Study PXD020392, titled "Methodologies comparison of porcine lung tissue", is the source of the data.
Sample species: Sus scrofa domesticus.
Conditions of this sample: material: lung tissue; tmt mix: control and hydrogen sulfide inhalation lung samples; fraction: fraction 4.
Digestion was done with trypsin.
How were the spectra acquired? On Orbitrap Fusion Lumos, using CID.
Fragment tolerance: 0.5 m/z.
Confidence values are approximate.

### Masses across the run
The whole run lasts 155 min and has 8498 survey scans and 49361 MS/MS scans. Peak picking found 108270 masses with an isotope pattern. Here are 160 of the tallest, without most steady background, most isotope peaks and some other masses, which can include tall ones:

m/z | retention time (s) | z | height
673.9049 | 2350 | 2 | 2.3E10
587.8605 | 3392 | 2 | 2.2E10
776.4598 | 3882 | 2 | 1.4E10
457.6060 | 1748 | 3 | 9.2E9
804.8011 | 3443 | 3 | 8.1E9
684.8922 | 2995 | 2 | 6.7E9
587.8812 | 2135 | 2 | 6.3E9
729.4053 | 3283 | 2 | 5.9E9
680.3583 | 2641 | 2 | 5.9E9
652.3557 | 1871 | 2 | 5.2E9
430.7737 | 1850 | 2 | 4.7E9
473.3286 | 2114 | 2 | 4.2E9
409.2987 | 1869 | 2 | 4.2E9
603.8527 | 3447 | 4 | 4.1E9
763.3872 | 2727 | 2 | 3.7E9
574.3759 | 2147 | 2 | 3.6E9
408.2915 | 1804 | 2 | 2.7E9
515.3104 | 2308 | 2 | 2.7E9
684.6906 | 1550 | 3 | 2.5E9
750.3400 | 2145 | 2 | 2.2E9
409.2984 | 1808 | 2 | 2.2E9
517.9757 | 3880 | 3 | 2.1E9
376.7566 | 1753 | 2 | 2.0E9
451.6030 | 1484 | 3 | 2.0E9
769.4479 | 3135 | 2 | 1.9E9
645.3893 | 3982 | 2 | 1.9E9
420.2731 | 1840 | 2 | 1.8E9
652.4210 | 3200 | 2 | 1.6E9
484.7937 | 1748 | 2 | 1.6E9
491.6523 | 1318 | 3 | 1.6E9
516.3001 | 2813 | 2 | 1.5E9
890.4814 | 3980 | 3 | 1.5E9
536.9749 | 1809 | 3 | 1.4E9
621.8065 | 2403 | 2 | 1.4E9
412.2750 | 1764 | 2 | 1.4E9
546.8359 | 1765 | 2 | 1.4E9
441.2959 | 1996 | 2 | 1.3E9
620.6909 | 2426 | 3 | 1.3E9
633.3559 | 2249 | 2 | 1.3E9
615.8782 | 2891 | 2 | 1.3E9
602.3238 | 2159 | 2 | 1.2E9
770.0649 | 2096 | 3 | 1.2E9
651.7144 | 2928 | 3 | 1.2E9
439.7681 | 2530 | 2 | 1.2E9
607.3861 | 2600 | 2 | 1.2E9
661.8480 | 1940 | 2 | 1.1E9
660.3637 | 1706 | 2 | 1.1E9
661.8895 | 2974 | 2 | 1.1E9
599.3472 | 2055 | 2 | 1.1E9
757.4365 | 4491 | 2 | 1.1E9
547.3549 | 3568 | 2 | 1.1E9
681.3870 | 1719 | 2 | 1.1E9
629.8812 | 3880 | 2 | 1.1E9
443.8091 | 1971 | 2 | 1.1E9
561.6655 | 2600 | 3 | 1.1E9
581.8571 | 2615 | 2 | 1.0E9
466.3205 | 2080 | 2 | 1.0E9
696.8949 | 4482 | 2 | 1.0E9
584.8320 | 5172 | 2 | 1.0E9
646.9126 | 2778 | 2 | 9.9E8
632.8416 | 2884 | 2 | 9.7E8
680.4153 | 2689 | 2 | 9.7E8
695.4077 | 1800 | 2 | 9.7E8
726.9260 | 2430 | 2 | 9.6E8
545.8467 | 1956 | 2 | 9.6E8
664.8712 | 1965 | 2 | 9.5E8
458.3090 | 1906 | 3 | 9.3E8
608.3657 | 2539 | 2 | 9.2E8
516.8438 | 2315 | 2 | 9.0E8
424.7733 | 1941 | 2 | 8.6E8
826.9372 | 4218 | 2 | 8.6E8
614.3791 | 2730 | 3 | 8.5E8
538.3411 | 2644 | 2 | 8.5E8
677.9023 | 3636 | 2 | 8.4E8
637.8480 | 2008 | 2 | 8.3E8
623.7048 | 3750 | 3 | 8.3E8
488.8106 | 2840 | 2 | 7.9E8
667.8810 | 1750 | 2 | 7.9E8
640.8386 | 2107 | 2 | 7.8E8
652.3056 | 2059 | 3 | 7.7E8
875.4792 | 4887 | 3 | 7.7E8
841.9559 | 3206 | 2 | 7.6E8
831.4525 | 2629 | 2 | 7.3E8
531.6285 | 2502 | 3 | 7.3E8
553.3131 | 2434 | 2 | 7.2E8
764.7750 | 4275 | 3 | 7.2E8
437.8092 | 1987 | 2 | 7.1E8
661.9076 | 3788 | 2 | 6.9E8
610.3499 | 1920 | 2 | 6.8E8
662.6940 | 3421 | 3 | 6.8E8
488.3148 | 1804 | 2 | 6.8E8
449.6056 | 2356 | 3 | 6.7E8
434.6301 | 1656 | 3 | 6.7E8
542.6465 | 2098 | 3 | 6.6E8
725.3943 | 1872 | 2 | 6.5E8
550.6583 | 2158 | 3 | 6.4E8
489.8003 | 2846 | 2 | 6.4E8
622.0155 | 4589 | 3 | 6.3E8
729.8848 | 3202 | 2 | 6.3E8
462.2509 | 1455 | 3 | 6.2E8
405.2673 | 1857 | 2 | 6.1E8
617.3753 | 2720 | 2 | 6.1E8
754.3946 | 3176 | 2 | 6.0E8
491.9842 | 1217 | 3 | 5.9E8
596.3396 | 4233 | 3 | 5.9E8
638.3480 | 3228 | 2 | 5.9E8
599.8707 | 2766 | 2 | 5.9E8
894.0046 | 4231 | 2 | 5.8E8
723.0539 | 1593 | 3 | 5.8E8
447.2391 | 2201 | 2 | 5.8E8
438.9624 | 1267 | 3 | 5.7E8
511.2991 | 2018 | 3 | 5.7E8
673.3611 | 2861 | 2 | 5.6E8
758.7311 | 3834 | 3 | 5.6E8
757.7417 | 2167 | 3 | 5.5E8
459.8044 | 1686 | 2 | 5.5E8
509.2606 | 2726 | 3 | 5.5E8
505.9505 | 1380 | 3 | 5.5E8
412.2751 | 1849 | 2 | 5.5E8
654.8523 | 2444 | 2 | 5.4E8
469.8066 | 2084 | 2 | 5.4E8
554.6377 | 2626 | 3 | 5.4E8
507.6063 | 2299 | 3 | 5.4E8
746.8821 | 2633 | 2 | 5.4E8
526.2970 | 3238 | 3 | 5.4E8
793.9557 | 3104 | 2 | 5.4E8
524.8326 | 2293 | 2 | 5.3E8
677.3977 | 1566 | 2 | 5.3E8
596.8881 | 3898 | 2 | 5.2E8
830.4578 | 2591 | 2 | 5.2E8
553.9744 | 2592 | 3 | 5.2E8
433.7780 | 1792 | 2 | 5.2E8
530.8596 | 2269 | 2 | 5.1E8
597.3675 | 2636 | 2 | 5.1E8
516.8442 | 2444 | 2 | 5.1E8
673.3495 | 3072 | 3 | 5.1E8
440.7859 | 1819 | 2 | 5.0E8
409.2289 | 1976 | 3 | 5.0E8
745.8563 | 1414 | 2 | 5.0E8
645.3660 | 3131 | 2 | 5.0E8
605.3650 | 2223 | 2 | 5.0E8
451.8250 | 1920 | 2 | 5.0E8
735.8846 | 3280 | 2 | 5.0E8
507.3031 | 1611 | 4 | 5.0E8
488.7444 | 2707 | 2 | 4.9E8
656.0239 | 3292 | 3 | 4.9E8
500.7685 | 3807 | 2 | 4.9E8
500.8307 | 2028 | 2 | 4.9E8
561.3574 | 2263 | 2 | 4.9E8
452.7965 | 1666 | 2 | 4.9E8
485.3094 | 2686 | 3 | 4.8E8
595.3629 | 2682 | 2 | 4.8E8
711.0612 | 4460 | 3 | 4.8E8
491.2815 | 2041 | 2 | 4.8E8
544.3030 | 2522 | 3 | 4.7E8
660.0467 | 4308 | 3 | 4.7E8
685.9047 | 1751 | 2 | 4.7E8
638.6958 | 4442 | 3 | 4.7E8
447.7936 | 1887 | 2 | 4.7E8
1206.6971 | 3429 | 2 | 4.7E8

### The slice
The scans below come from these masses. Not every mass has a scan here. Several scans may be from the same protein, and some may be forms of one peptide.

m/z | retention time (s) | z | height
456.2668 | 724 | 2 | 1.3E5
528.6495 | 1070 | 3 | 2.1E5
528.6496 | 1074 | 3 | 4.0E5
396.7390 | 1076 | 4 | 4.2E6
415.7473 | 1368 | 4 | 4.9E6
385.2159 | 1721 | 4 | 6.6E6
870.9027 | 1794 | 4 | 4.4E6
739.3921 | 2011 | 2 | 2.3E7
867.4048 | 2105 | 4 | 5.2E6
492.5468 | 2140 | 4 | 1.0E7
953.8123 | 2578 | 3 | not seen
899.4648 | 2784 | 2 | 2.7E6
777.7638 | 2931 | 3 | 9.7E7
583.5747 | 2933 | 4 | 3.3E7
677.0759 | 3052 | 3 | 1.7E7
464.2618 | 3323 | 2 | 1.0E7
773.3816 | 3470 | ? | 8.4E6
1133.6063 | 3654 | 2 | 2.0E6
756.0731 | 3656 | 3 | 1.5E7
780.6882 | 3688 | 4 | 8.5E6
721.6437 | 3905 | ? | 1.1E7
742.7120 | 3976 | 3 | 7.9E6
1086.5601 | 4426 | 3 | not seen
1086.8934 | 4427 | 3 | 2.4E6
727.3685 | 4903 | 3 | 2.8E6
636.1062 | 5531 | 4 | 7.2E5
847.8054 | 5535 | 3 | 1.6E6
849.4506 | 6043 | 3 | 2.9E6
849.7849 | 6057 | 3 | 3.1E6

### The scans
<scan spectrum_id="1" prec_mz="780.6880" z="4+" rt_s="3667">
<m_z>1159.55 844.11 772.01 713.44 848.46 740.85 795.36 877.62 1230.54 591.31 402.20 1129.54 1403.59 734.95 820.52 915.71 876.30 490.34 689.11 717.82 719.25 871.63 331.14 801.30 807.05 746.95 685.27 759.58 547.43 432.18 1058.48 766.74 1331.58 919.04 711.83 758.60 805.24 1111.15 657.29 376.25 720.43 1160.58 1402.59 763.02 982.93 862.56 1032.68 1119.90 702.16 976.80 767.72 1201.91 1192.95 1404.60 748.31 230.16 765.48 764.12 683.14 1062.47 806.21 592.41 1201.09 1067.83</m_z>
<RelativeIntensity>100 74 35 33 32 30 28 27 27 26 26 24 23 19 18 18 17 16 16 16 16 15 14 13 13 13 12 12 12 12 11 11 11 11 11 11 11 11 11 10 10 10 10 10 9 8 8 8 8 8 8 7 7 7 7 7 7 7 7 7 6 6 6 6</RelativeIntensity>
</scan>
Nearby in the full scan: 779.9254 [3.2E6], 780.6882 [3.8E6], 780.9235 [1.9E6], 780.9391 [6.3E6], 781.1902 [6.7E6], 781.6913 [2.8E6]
Identified fragments:
376.25,y1 +K[TMT6plex]
490.34,y2 +N
591.31,y3 +T
719.25,y4 +Q
740.85,y11++
976.80,y13++ +NK[TMT6plex]
805.24,b5
820.52,b10++
547.43,b10+++
717.82,b15+++
1119.90,b16++ +S
746.95,b16+++
1201.09,b17++ +Y
801.30,b17+++
844.11,b18+++ +Q
877.62,b19+++ +T
915.71,b20+++ +N
592.41,y3 iso1
806.21,b5 iso1
Shortlist: {"[TMT6plex]-VFESLPHENK[TMT6plex]PLTLSSYQTNK[TMT6plex]": "99%"}

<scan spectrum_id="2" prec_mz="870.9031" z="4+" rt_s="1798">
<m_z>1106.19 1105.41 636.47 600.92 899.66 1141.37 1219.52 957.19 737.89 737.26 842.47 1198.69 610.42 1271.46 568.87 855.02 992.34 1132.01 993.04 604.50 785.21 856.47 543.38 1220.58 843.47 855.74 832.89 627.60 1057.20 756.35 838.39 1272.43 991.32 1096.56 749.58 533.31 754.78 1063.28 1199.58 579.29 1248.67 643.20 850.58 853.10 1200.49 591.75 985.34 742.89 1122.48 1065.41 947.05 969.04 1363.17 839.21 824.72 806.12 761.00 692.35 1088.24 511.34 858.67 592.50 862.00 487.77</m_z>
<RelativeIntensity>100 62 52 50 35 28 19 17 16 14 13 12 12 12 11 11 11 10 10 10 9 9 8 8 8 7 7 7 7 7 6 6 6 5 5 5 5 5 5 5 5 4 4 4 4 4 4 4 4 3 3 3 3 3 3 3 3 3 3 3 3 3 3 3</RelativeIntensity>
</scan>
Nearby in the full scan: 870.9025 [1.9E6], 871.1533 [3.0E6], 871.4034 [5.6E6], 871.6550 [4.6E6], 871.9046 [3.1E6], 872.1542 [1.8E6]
Identified fragments:
1065.41,y10
1122.48,y11 +G
1219.52,y12 +P
610.42,y12++
899.66,y17++
992.34,y19++ +AD
1105.41,y21++ +PE
737.26,y21+++
1141.37,y22++ +A
1198.69,y23++ +D
1363.17,y27++
643.20,b3 +[TMT6plex]-M[Oxidation]EH
756.35,b4 +L
543.38,b8++
600.92,b9++ +D
1271.46,b10 +A
636.47,b10++
785.21,b13++ +PEA
842.47,b14++ +D
957.19,y18++ or b7
1220.58,y12 iso1
1272.43,b10 iso1
Shortlist: {"[TMT6plex]-M[Oxidation]EHLSGGQDAPEADSPEQHPGPPAAEAEQPR": "99%"}

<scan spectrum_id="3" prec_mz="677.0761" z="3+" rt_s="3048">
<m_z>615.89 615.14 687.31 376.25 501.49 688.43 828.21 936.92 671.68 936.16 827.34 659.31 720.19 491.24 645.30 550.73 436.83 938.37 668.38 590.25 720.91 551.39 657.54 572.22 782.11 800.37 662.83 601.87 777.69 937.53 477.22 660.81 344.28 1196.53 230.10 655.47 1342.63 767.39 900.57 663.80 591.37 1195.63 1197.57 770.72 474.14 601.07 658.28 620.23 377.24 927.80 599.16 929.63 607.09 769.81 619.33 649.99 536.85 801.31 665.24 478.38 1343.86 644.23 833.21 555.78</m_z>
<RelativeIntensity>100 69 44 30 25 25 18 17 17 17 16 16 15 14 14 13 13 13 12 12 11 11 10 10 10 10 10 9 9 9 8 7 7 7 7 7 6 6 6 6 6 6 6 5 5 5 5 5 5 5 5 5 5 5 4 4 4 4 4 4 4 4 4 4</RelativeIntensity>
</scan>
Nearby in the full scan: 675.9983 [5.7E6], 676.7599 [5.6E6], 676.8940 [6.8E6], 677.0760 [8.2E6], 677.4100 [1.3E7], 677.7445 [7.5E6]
Identified fragments:
376.25,y1 +K[TMT6plex]
491.24,y2 +D
590.25,y3 +V
687.31,y4 +P
344.28,y4++
800.37,y5 +L
929.63,y6 +E
436.83,b4++
501.49,b5++ +E
550.73,b6++ +V
615.14,b7++ +E
1342.63,b8 +L
720.19,b9++ +P
769.81,b10++ +V
827.34,b11++ +D
474.14,y2-NH3
572.22,y3-H2O
662.83,b8-H2O++
377.24,y1 iso1
591.37,y3 iso1
688.43,y4 iso1
801.31,y5 iso1
Shortlist: {"[TMT6plex]-GK[TMT6plex]VEEVELPVDK[TMT6plex]": "99%"}

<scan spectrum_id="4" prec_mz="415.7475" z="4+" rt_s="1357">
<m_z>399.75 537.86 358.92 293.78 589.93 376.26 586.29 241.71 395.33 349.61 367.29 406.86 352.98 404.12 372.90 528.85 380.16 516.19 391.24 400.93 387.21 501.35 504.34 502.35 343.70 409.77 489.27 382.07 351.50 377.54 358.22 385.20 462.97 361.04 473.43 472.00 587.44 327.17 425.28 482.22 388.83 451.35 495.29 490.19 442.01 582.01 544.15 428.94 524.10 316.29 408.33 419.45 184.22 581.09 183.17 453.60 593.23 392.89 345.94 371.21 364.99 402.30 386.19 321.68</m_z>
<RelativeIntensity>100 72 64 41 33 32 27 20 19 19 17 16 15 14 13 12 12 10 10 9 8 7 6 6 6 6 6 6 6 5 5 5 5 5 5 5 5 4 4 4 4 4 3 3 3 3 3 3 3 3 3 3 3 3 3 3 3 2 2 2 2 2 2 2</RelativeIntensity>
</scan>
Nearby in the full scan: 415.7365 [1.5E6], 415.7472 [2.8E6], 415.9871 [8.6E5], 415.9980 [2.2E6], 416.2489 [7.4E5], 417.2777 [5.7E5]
Identified fragments:
376.26,y1 +K[TMT6plex]
489.27,y2 +L
293.78,y3++ +P
589.93,y8++
367.29,b1 +[TMT6plex]-H
482.22,b2 +N[Deamidated]
241.71,b2++
537.86,b7++
358.92,b7+++
528.85,b7-H2O++
586.29,y3 or b8++
Shortlist: {"[TMT6plex]-HN[Deamidated]NRPPQPLK[TMT6plex]": "90%", "[TMT6plex]-HNN[Deamidated]RPPQPLK[TMT6plex]": "5%"}
The peaks do not settle the modification site.

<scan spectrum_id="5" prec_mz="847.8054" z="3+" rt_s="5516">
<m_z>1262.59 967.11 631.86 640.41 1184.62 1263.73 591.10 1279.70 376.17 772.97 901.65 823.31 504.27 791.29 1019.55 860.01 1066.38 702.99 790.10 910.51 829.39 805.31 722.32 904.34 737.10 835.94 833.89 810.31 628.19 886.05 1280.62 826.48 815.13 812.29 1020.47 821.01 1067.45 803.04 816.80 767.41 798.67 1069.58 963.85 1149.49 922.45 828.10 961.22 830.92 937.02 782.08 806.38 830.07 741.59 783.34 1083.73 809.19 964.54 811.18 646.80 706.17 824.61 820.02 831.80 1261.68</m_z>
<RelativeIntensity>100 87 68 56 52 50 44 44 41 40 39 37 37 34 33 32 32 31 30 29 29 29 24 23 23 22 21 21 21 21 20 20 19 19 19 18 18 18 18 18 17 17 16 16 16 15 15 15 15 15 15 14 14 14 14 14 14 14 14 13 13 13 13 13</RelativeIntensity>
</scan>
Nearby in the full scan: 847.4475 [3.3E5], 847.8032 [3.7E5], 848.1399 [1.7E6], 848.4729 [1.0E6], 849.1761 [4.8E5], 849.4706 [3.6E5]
Identified fragments:
376.17,y1 +K[TMT6plex]
504.27,y2 +Q
591.10,y3 +S
722.32,y4 +M
823.31,y5 +T
922.45,y6 +V
1069.58,y7 +F
1279.70,y9 +PI
640.41,y9++
706.17,b4
1149.49,b8
1262.59,b9 +I
631.86,b9++
737.10,b11++ +PI
860.01,b13++ +FV
910.51,b14++ +T
1019.55,b16++ +MS
1083.73,b17++ +Q
1261.68,y9-H2O
901.65,b14-H2O++
967.11,b15-H2O++
805.31,b5 or y5-H2O
1263.73,b9 iso1
1280.62,y9 iso1
Shortlist: {"[TMT6plex]-DVYVVTDQIPIFVTMSQK[TMT6plex]": "99%"}

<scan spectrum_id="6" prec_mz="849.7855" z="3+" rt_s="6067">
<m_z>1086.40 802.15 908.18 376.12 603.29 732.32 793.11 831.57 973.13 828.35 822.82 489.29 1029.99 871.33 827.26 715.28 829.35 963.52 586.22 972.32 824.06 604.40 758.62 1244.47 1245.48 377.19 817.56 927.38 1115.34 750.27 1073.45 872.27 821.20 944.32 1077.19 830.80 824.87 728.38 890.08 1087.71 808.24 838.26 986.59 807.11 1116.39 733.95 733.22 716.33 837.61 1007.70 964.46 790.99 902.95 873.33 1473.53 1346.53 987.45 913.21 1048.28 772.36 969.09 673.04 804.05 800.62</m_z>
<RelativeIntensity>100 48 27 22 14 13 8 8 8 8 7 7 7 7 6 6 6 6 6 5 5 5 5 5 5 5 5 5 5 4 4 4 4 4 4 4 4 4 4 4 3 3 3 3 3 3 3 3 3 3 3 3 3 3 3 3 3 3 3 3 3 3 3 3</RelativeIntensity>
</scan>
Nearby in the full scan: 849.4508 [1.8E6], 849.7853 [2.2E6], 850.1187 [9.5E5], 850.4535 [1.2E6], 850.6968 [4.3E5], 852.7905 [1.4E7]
Identified fragments:
376.12,y1 +K[TMT6plex]
489.29,y2 +L
603.29,y3 +N
732.32,y4 +E
1073.45,y7 +EVL
838.26,y12++
871.33,b5
1244.47,b8 +DEE
1473.53,b10 +TQ
802.15,b11++ +E
908.18,b13++ +VL
972.32,b14++ +E
1086.40,b16++ +NL
586.22,y3-NH3
715.28,y4-NH3
828.35,y5-NH3
793.11,b11-H2O++ or b11-NH3++
377.19,y1 iso1
604.40,y3 iso1
733.22,y4 iso1
872.27,b5 iso1
Shortlist: {"[TMT6plex]-WDLNIDEETQEVLENLK[TMT6plex] selected as M+1": "98%"}

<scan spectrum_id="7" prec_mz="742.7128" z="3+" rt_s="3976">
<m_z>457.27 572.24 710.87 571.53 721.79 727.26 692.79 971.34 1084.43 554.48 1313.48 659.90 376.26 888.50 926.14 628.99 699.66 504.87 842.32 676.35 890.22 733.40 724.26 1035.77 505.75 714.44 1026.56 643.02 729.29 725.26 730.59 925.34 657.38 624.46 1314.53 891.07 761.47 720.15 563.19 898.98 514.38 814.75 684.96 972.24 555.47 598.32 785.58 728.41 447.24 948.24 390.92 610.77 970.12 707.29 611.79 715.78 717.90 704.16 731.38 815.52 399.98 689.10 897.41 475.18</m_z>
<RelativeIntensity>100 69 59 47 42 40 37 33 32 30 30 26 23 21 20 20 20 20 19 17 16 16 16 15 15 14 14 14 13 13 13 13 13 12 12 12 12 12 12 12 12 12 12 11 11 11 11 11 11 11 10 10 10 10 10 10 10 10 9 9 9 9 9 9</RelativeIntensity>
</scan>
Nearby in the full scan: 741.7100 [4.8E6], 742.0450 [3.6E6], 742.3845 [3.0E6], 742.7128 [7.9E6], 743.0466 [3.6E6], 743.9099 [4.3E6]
Identified fragments:
598.32,y4
727.26,y5 +E
842.32,y6 +D
971.34,y7 +E
1084.43,y8 +I
1313.48,y10 +ND
572.24,b3 +[TMT6plex]-RGE
457.27,b6++ +IID
514.38,b7++ +N
571.53,b8++ +D
692.79,b10++ +IE
814.75,b12++ +DE
888.50,b13++ +F
970.12,b14++ +Y
1026.56,b15++ +L
657.38,y10++ or a4
728.41,y5 iso1
972.24,y7 iso1
1314.53,y10 iso1
Shortlist: {"[TMT6plex]-RGEIIDNDIEDEFYLR": "99%"}

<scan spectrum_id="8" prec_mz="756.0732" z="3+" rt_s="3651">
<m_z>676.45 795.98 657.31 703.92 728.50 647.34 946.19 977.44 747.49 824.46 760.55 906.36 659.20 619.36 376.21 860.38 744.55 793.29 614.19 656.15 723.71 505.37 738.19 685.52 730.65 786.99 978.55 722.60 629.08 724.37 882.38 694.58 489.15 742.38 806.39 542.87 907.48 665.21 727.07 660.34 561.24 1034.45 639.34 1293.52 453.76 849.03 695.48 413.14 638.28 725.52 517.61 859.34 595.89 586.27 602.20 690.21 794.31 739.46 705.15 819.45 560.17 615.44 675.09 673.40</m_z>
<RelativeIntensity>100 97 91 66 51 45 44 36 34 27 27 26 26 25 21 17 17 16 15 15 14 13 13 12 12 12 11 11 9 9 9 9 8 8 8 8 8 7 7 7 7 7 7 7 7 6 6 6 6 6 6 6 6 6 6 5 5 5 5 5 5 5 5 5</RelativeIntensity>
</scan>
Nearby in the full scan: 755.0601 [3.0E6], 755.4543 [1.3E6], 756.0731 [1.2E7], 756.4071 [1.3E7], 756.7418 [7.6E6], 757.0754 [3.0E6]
Identified fragments:
376.21,y1 +K[TMT6plex]
505.37,y2 +E
619.36,y3 +N
676.45,y4 +G
747.49,y5 +A
860.38,y6 +L
665.21,b5
793.29,b7 +GA
906.36,b8 +L
977.44,b9 +A
1034.45,b10 +G
561.24,b11++ +S
1293.52,b13 +DG
647.34,b13++
703.92,b14++ +L
760.55,b15++ +L
795.98,b16++ +A
824.46,b17++ +G
946.19,b19++ +NE
602.20,y3-NH3
659.20,y4-NH3
728.50,y13-H2O++
413.14,b3-H2O
638.28,b13-H2O++
786.99,b16-H2O++
660.34,y4-NH3 iso1
794.31,b7 iso1
907.48,b8 iso1
978.55,b9 iso1
Shortlist: {"[TMT6plex]-SGGYAGALAGSDGLLAGNEK[TMT6plex]": "99%"}

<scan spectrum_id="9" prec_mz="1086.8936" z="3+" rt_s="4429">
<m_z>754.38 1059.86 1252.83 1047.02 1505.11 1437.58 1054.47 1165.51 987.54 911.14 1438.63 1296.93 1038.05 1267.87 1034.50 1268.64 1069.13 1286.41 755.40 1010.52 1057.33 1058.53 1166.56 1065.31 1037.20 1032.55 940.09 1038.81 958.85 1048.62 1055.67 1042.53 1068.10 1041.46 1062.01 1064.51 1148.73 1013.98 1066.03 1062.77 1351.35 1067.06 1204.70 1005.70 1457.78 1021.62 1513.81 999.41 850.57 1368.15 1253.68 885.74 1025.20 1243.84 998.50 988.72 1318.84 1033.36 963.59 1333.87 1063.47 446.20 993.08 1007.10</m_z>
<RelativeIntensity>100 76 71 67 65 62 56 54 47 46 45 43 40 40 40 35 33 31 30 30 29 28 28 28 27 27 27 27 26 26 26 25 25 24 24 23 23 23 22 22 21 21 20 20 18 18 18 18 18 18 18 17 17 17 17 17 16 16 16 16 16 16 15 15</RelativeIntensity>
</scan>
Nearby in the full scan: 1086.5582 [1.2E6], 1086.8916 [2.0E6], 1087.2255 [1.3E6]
Identified fragments:
446.20,y4
1165.51,y10
1438.63,y13 +SSV
911.14,y17++
1252.83,y24++
754.38,b5
998.50,b7 +PM[Oxidation]
1437.58,b12
1047.02,b19++
1204.70,b22++ +SNN
1286.41,b23++ +Y
1513.81,b27++
1038.05,b19-H2O++
1166.56,y10 iso1
Shortlist: {"[TMT6plex]-TVQPVPM[Oxidation]GPDGLPVDASSVSNNYIQTLGR selected as M+1": "55%", "[TMT6plex]-TVQPVP[Oxidation]MGPDGLPVDASSVSNNYIQTLGR selected as M+1": "30%"}
The peaks do not settle the modification site.

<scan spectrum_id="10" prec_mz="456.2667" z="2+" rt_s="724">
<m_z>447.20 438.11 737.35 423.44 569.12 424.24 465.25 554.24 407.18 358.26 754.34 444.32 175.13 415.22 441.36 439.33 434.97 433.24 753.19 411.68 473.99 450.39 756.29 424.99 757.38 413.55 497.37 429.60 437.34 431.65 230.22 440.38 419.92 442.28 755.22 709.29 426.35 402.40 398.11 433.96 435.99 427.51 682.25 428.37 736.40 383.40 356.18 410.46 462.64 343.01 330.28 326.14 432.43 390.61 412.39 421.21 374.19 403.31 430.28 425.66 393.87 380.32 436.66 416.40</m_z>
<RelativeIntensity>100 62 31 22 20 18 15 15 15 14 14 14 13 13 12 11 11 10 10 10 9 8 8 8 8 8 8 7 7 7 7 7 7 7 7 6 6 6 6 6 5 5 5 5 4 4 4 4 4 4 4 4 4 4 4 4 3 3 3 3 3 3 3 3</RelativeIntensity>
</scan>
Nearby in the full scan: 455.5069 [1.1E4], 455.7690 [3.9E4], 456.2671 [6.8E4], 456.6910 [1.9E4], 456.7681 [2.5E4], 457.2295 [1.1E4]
Identified fragments:
175.13,y1 +R
554.24,y6
358.26,b1 +[TMT6plex]-Q
415.22,b2 +G
737.35,b6
326.14,y3-NH3
398.11,b2-NH3
330.28,a1
447.20,precursor-H2O++
416.40,b2 iso1
Shortlist: {"[TMT6plex]-QGPGPAR": "30%"}

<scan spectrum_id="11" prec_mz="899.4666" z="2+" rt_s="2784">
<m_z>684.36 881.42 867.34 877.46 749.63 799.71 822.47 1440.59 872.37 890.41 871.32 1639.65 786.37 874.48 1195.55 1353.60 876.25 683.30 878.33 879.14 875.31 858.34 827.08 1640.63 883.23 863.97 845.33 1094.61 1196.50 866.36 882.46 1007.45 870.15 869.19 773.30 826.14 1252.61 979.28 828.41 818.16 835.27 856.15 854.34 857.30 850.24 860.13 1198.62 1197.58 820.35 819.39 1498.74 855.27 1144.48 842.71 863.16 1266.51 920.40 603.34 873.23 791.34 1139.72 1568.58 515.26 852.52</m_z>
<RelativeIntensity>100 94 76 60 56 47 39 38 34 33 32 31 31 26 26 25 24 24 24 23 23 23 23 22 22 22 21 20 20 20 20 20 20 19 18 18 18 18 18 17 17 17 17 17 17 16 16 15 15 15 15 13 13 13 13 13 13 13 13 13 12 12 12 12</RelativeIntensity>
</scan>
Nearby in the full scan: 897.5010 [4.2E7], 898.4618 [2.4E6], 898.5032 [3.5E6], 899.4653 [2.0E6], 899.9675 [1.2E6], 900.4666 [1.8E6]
Identified fragments:
920.40,y10
1007.45,y11 +S
1094.61,y12 +S
1195.55,y13 +T
1266.51,y14 +A
1353.60,y15 +S
1440.59,y16 +S
603.34,b4
791.34,b6 +TS
1252.61,b11
515.26,b3-NH3
850.24,a7
773.30,y9 or b6-H2O
890.41,precursor-H2O++
1196.50,y13 iso1
Shortlist: {"[TMT6plex]-QSSATSSFGGLGGGSLR": "90%"}

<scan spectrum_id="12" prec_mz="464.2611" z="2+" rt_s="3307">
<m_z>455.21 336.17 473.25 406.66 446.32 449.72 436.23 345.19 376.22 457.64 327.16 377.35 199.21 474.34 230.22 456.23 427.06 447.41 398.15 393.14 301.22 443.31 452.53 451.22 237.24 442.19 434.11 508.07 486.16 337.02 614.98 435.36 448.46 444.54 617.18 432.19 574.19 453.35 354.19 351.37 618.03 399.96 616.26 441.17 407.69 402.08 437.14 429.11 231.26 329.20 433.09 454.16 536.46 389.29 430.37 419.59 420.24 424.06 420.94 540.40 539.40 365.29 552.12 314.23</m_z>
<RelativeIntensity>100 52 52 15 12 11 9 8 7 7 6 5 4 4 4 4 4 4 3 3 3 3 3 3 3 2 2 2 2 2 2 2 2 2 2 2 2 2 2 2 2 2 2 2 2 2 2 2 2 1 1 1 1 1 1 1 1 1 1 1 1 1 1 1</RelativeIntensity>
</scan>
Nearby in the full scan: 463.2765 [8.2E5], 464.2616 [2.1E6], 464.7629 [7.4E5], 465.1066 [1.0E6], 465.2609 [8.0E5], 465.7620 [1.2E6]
Identified fragments: nothing assigned
Shortlist: unidentified

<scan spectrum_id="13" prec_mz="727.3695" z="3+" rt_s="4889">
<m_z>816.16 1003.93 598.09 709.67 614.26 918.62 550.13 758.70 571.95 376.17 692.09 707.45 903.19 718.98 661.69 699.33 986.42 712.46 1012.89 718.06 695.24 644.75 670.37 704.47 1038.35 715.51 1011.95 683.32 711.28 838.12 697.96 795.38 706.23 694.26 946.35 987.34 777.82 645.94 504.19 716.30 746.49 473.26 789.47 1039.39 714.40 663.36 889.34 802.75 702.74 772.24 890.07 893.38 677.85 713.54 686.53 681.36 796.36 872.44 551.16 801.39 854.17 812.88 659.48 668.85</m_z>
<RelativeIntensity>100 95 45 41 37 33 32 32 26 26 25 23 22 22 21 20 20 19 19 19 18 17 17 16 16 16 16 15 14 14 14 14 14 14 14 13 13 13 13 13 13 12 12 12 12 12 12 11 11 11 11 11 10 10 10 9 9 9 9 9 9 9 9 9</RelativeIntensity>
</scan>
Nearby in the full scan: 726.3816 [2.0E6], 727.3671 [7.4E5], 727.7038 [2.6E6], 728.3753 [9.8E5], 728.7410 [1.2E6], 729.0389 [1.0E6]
Identified fragments:
550.13,y4
1038.35,y8
598.09,y9++ +R
918.62,y14++
986.42,b6
571.95,b7++ +R
758.70,b10++ +PFE
816.16,b11++ +D
889.34,b12++ +F
1003.93,b14++ +ID
551.16,y4 iso1
987.34,b6 iso1
1039.39,y8 iso1
Shortlist: {"[TMT6plex]-DWVQLDRPFEDFIDR": "95%"}

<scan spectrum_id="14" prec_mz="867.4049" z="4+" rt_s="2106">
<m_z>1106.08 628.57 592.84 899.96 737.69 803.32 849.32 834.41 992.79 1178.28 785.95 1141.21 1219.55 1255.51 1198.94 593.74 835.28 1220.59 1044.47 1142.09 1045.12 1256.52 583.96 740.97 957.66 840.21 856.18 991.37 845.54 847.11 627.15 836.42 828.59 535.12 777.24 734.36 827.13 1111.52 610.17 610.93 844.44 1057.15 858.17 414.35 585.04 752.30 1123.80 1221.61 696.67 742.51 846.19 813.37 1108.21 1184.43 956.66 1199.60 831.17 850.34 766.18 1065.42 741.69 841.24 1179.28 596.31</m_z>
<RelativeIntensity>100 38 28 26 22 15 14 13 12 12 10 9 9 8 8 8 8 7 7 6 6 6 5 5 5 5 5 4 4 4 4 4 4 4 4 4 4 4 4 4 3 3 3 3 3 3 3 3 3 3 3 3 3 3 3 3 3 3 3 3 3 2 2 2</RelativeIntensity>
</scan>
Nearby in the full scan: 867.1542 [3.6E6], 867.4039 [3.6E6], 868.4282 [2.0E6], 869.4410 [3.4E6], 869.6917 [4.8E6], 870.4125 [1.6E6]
Identified fragments:
1219.55,y12
1057.15,y20++
737.69,y21+++ +P
1141.21,y22++ +A
1198.94,y23++ +D
1184.43,b9
592.84,b9++
1255.51,b10 +A
628.57,b10++
834.41,b14++
992.79,y19++ or y29+++
1220.59,y12 iso1
1256.52,b10 iso1
Shortlist: {"[TMT6plex]-MEHLSGGQDAPEADSPEQHPGPPAAEAEQPR selected as M+2": "70%", "[TMT6plex]-MEHLSGGQDAPEADSPEQ[Deamidated]HPGPPAAEAEQPR selected as M+1": "15%", "[TMT6plex]-MEHLSGGQDAPEADSPEQHPGPPAAEAEQ[Deamidated]PR selected as M+1": "5%"}
Either deamidation, or the instrument picked a heavier isotope.

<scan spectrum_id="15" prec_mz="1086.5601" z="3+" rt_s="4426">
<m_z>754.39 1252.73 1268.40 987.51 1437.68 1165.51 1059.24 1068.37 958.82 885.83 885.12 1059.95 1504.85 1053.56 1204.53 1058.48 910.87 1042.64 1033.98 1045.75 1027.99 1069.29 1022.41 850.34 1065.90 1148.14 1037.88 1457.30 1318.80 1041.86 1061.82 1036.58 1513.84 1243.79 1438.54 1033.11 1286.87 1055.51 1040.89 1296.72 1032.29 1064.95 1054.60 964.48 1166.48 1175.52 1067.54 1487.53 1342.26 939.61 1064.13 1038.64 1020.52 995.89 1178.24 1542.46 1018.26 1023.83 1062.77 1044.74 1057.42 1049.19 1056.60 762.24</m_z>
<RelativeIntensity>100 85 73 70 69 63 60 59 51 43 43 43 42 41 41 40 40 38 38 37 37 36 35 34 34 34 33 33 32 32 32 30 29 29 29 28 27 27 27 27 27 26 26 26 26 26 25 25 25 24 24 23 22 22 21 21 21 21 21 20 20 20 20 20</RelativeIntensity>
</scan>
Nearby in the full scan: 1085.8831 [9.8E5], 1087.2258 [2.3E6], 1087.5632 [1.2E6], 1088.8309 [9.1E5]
Identified fragments:
850.34,y7
964.48,y8 +N
1165.51,y10 +SN
995.89,y19++
1053.56,y20++ +D
1252.73,y24++
754.39,b5
1055.51,b8 +PM[Oxidation]G
1437.68,b12
1457.30,b26++
1513.84,b27++ +L
1542.46,b28++ +G
1504.85,b27-H2O++
910.87,y17++ or b16++
1204.53,b22++ or y23++
1056.60,b8 iso1
1166.48,y10 iso1
Shortlist: {"[TMT6plex]-TVQPVPM[Oxidation]GPDGLPVDASSVSNNYIQTLGR": "90%"}

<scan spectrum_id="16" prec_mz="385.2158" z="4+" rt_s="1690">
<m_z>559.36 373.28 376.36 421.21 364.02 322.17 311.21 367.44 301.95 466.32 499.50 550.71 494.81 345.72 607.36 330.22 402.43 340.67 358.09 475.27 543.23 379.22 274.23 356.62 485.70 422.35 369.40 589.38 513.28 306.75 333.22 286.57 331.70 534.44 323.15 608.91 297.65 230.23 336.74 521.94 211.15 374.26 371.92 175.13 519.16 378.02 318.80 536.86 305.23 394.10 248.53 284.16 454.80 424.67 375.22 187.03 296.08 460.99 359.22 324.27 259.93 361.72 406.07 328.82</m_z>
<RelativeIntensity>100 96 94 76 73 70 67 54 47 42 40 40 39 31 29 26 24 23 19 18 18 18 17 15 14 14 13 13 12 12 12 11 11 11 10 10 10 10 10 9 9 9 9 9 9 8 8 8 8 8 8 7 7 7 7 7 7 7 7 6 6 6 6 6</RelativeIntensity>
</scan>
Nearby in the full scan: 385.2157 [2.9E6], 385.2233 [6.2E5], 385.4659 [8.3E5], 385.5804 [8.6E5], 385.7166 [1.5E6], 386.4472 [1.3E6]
Identified fragments:
175.13,y1 +R
322.17,y2 +F
421.21,y3 +V
607.36,y5 +GE
424.67,y7++ +LQ
536.86,y9++ +SH
345.72,b4++
402.43,b5++ +L
311.21,b6+++ +Q
494.81,b7++ +G
559.36,b8++ +E
373.28,b8+++
608.91,b9++ +V
305.23,y2-NH3
466.32,b2 or b6++
422.35,y3 iso1
Shortlist: {"[TMT6plex]-VHSHLQGEVFR": "99%"}

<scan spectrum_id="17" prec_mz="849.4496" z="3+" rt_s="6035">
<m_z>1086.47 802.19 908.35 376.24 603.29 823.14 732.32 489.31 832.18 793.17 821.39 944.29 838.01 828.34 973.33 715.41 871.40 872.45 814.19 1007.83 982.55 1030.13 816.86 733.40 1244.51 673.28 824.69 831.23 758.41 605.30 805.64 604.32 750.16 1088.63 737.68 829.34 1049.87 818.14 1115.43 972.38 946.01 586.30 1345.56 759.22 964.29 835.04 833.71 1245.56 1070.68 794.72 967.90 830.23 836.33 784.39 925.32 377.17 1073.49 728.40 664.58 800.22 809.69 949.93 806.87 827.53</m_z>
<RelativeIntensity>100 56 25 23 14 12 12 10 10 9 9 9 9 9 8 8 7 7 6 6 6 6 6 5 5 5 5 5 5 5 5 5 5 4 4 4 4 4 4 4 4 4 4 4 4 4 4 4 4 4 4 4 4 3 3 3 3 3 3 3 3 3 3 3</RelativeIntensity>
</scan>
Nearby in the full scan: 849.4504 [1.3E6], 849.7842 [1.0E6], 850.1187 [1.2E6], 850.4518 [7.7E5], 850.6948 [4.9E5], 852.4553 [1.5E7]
Identified fragments:
376.24,y1 +K[TMT6plex]
489.31,y2 +L
603.29,y3 +N
732.32,y4 +E
1073.49,y7 +EVL
758.41,b4
871.40,b5 +I
1115.43,b7 +DE
1244.51,b8 +E
1345.56,b9 +T
673.28,b9++
802.19,b11++ +QE
908.35,b13++ +VL
972.38,b14++ +E
1086.47,b16++ +NL
586.30,y3-NH3
827.53,y5-H2O
828.34,y5-NH3
793.17,b11-H2O++ or b11-NH3++
377.17,y1 iso1
604.32,y3 iso1
733.40,y4 iso1
1245.56,b8 iso1
Shortlist: {"[TMT6plex]-WDLNIDEETQEVLENLK[TMT6plex]": "99%"}

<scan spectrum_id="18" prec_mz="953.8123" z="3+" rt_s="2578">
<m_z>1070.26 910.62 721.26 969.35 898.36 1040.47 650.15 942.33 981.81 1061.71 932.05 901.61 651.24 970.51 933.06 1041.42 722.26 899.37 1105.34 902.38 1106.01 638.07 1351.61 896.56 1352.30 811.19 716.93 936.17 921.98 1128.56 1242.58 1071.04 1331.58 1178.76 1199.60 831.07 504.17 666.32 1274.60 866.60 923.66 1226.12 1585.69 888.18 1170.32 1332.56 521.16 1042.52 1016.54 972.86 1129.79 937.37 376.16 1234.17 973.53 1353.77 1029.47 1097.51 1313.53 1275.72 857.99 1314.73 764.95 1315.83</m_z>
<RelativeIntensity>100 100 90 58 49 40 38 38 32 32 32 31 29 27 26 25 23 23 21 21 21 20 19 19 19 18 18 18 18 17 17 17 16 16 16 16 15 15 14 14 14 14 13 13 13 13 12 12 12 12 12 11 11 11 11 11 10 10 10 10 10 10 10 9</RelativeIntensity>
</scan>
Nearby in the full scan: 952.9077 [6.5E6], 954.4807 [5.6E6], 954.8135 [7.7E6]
Identified fragments:
376.16,y1 +K[TMT6plex]
651.24,y4 +FGA
811.19,y5 +C[Carbamidomethyl]
898.36,y6 +S
969.35,y7 +A
1040.47,y8 +A
1274.60,y10 +PH
1331.58,y11 +G
666.32,y11++
716.93,y12++ +T
831.07,y14++ +NN
866.60,y15++ +A
1070.26,y19++
1106.01,y20++ +A
1234.17,y22++ +QE
521.16,b2 +[TMT6plex]-YQ
650.15,b3 +E
721.26,b4 +A
1029.47,b7 +PPN
1128.56,b8 +V
1199.60,b9 +A
1313.53,b10 +N
1585.69,b13 +NTG
910.62,b15++ +PH
981.81,b17++ +AA
1178.76,b20++ +SC[Carbamidomethyl]F
1242.58,b22++ +GA
901.61,b15-H2O++
504.17,y3 or b2-NH3
764.95,b12++ or y13-H2O++
722.26,b4 iso1
899.37,y6 iso1
970.51,y7 iso1
1041.42,y8 iso1
1275.72,y10 iso1
1332.56,y11 iso1
Shortlist: {"[TMT6plex]-YQEAPPNVANNTGPHAASC[Carbamidomethyl]FGAK[TMT6plex]": "99%"}

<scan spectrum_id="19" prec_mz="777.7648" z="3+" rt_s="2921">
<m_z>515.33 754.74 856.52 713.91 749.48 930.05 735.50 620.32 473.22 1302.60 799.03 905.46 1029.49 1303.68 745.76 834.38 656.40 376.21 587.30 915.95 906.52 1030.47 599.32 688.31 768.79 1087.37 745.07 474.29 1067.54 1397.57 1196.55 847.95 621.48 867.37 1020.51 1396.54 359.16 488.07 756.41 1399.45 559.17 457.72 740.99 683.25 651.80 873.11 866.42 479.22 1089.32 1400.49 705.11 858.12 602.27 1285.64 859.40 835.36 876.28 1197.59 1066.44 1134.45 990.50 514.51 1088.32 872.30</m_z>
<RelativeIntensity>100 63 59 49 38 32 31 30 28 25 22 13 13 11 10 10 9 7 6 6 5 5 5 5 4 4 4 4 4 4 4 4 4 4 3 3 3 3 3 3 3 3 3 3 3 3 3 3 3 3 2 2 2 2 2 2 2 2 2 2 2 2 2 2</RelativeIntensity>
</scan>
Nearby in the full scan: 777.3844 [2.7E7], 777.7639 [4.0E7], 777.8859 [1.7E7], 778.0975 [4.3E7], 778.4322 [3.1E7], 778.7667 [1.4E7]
Identified fragments:
376.21,y1 +K[TMT6plex]
473.22,y2 +P
620.32,y3 +F
735.50,y4 +D
834.38,y5 +V
905.46,y6 +A
1020.51,y7 +D
1134.45,y8 +N
1302.60,y10 +PA
651.80,y10++
873.11,y14++
587.30,b1 +[TMT6plex]-K[TMT6plex]
457.72,b4++ +PTE
1029.49,b5 +D
515.33,b5++
599.32,b7++ +PA
713.91,b9++ +ND
749.48,b10++ +A
799.03,b11++ +V
856.52,b12++ +D
930.05,b13++ +F
602.27,y3-H2O
1285.64,y10-NH3
656.40,a2 or b8++
474.29,y2 iso1
621.48,y3 iso1
835.36,y5 iso1
906.52,y6 iso1
1030.47,b5 iso1
1303.68,y10 iso1
Shortlist: {"[TMT6plex]-K[TMT6plex]PTEDPANDAVDFPK[TMT6plex]": "99%"}

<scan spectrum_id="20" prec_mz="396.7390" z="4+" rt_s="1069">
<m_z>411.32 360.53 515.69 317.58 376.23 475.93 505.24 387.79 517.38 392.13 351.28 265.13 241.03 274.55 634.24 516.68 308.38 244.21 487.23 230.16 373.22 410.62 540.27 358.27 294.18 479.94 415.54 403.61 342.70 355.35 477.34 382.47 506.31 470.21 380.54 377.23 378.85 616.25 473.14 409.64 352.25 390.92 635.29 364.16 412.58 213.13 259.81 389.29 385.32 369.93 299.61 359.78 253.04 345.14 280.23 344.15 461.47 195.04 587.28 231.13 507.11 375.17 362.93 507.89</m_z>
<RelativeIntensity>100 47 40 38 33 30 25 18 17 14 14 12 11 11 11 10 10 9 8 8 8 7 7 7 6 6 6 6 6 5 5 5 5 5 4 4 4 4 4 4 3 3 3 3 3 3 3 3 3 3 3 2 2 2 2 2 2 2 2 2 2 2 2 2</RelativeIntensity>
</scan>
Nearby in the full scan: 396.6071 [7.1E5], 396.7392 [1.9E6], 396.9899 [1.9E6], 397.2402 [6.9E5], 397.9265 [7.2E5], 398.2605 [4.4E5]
Identified fragments:
376.23,y1 +K[TMT6plex]
505.24,y2 +E
634.24,y3 +E
587.28,b1 +[TMT6plex]-K[TMT6plex]
411.32,b3++ +PH
475.93,b4++ +E
360.53,b5+++ +E
487.23,y2-H2O
317.58,b4+++ or y3++
392.13,precursor-H2O++++
377.23,y1 iso1
506.31,y2 iso1
635.29,y3 iso1
Shortlist: {"[TMT6plex]-K[TMT6plex]PHEEEK[TMT6plex]": "99%"}

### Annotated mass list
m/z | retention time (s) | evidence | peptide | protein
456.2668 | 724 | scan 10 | [TMT6plex]-QGPGPAR (only a guess) | Keratin, type I cytoskeletal 19 (A0A480IFL7) (or a close relative), if the peptide is right
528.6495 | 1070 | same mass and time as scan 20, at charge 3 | [TMT6plex]-K[TMT6plex]PHEEEK[TMT6plex] | Intersectin-1 (A0A8D1I9Z9)
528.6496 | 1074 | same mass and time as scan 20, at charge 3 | [TMT6plex]-K[TMT6plex]PHEEEK[TMT6plex] | Intersectin-1 (A0A8D1I9Z9)
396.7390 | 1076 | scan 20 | [TMT6plex]-K[TMT6plex]PHEEEK[TMT6plex] | Intersectin-1 (A0A8D1I9Z9)
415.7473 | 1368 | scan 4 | [TMT6plex]-HN[Deamidated]NRPPQPLK[TMT6plex] (site uncertain) | CA1
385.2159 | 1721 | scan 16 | [TMT6plex]-VHSHLQGEVFR | TAP1
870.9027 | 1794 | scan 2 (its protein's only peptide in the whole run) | [TMT6plex]-M[Oxidation]EHLSGGQDAPEADSPEQHPGPPAAEAEQPR | Pyridoxal-dependent decarboxylase domain-containing protein 1 (A0A8D1W975) (rests on one peptide)
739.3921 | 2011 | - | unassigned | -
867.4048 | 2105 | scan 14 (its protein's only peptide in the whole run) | [TMT6plex]-MEHLSGGQDAPEADSPEQHPGPPAAEAEQPR selected as M+2 (uncertain) | Pyridoxal-dependent decarboxylase domain-containing protein 1 (A0A8D1W975) (rests on one peptide)
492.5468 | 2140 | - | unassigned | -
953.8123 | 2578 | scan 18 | [TMT6plex]-YQEAPPNVANNTGPHAASC[Carbamidomethyl]FGAK[TMT6plex] | CTNND1
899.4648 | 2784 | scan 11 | [TMT6plex]-QSSATSSFGGLGGGSLR | Keratin, type I cytoskeletal 19 (A0A480IFL7) (or a close relative)
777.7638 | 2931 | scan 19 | [TMT6plex]-K[TMT6plex]PTEDPANDAVDFPK[TMT6plex] | CTNND1
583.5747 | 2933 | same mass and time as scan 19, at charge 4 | [TMT6plex]-K[TMT6plex]PTEDPANDAVDFPK[TMT6plex] | CTNND1
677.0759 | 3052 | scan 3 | [TMT6plex]-GK[TMT6plex]VEEVELPVDK[TMT6plex] | PRMT1
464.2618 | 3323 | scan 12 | unassigned | -
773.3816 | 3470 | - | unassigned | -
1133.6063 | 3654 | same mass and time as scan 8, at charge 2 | [TMT6plex]-SGGYAGALAGSDGLLAGNEK[TMT6plex] | Keratin, type I cytoskeletal 19 (A0A480IFL7) (or a close relative)
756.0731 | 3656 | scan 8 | [TMT6plex]-SGGYAGALAGSDGLLAGNEK[TMT6plex] | Keratin, type I cytoskeletal 19 (A0A480IFL7) (or a close relative)
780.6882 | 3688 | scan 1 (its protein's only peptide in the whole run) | [TMT6plex]-VFESLPHENK[TMT6plex]PLTLSSYQTNK[TMT6plex] | CSTB (rests on one peptide)
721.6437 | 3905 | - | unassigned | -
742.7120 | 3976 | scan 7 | [TMT6plex]-RGEIIDNDIEDEFYLR | Beta-catenin-like protein 1 (A0A8D1Z6J3)
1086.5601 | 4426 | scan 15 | [TMT6plex]-TVQPVPM[Oxidation]GPDGLPVDASSVSNNYIQTLGR | CTNND1
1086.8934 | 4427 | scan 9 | [TMT6plex]-TVQPVPM[Oxidation]GPDGLPVDASSVSNNYIQTLGR selected as M+1 (site uncertain) | CTNND1
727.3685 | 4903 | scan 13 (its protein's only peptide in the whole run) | [TMT6plex]-DWVQLDRPFEDFIDR | PLD2 (rests on one peptide)
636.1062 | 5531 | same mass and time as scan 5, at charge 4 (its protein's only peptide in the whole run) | [TMT6plex]-DVYVVTDQIPIFVTMSQK[TMT6plex] | GPNMB (rests on one peptide)
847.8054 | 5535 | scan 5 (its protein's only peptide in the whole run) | [TMT6plex]-DVYVVTDQIPIFVTMSQK[TMT6plex] | GPNMB (rests on one peptide)
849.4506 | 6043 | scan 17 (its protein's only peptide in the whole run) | [TMT6plex]-WDLNIDEETQEVLENLK[TMT6plex] | SDF4 (rests on one peptide)
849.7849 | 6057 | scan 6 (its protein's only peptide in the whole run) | [TMT6plex]-WDLNIDEETQEVLENLK[TMT6plex] selected as M+1 | SDF4 (rests on one peptide)

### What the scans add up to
- Scans 8 and 11: 2 peptides of Keratin, type I cytoskeletal 19 (A0A480IFL7). These scans cover residues 8-24 and 70-89 of its 408 residues. Scan 10 may belong here too.
- Scans 9, 15, 18 and 19: 3 peptides of Catenin delta 1 (CTNND1, A0A5G2QJC4). These scans cover residues 90-118, 538-560 and 572-586 of its 1007 residues.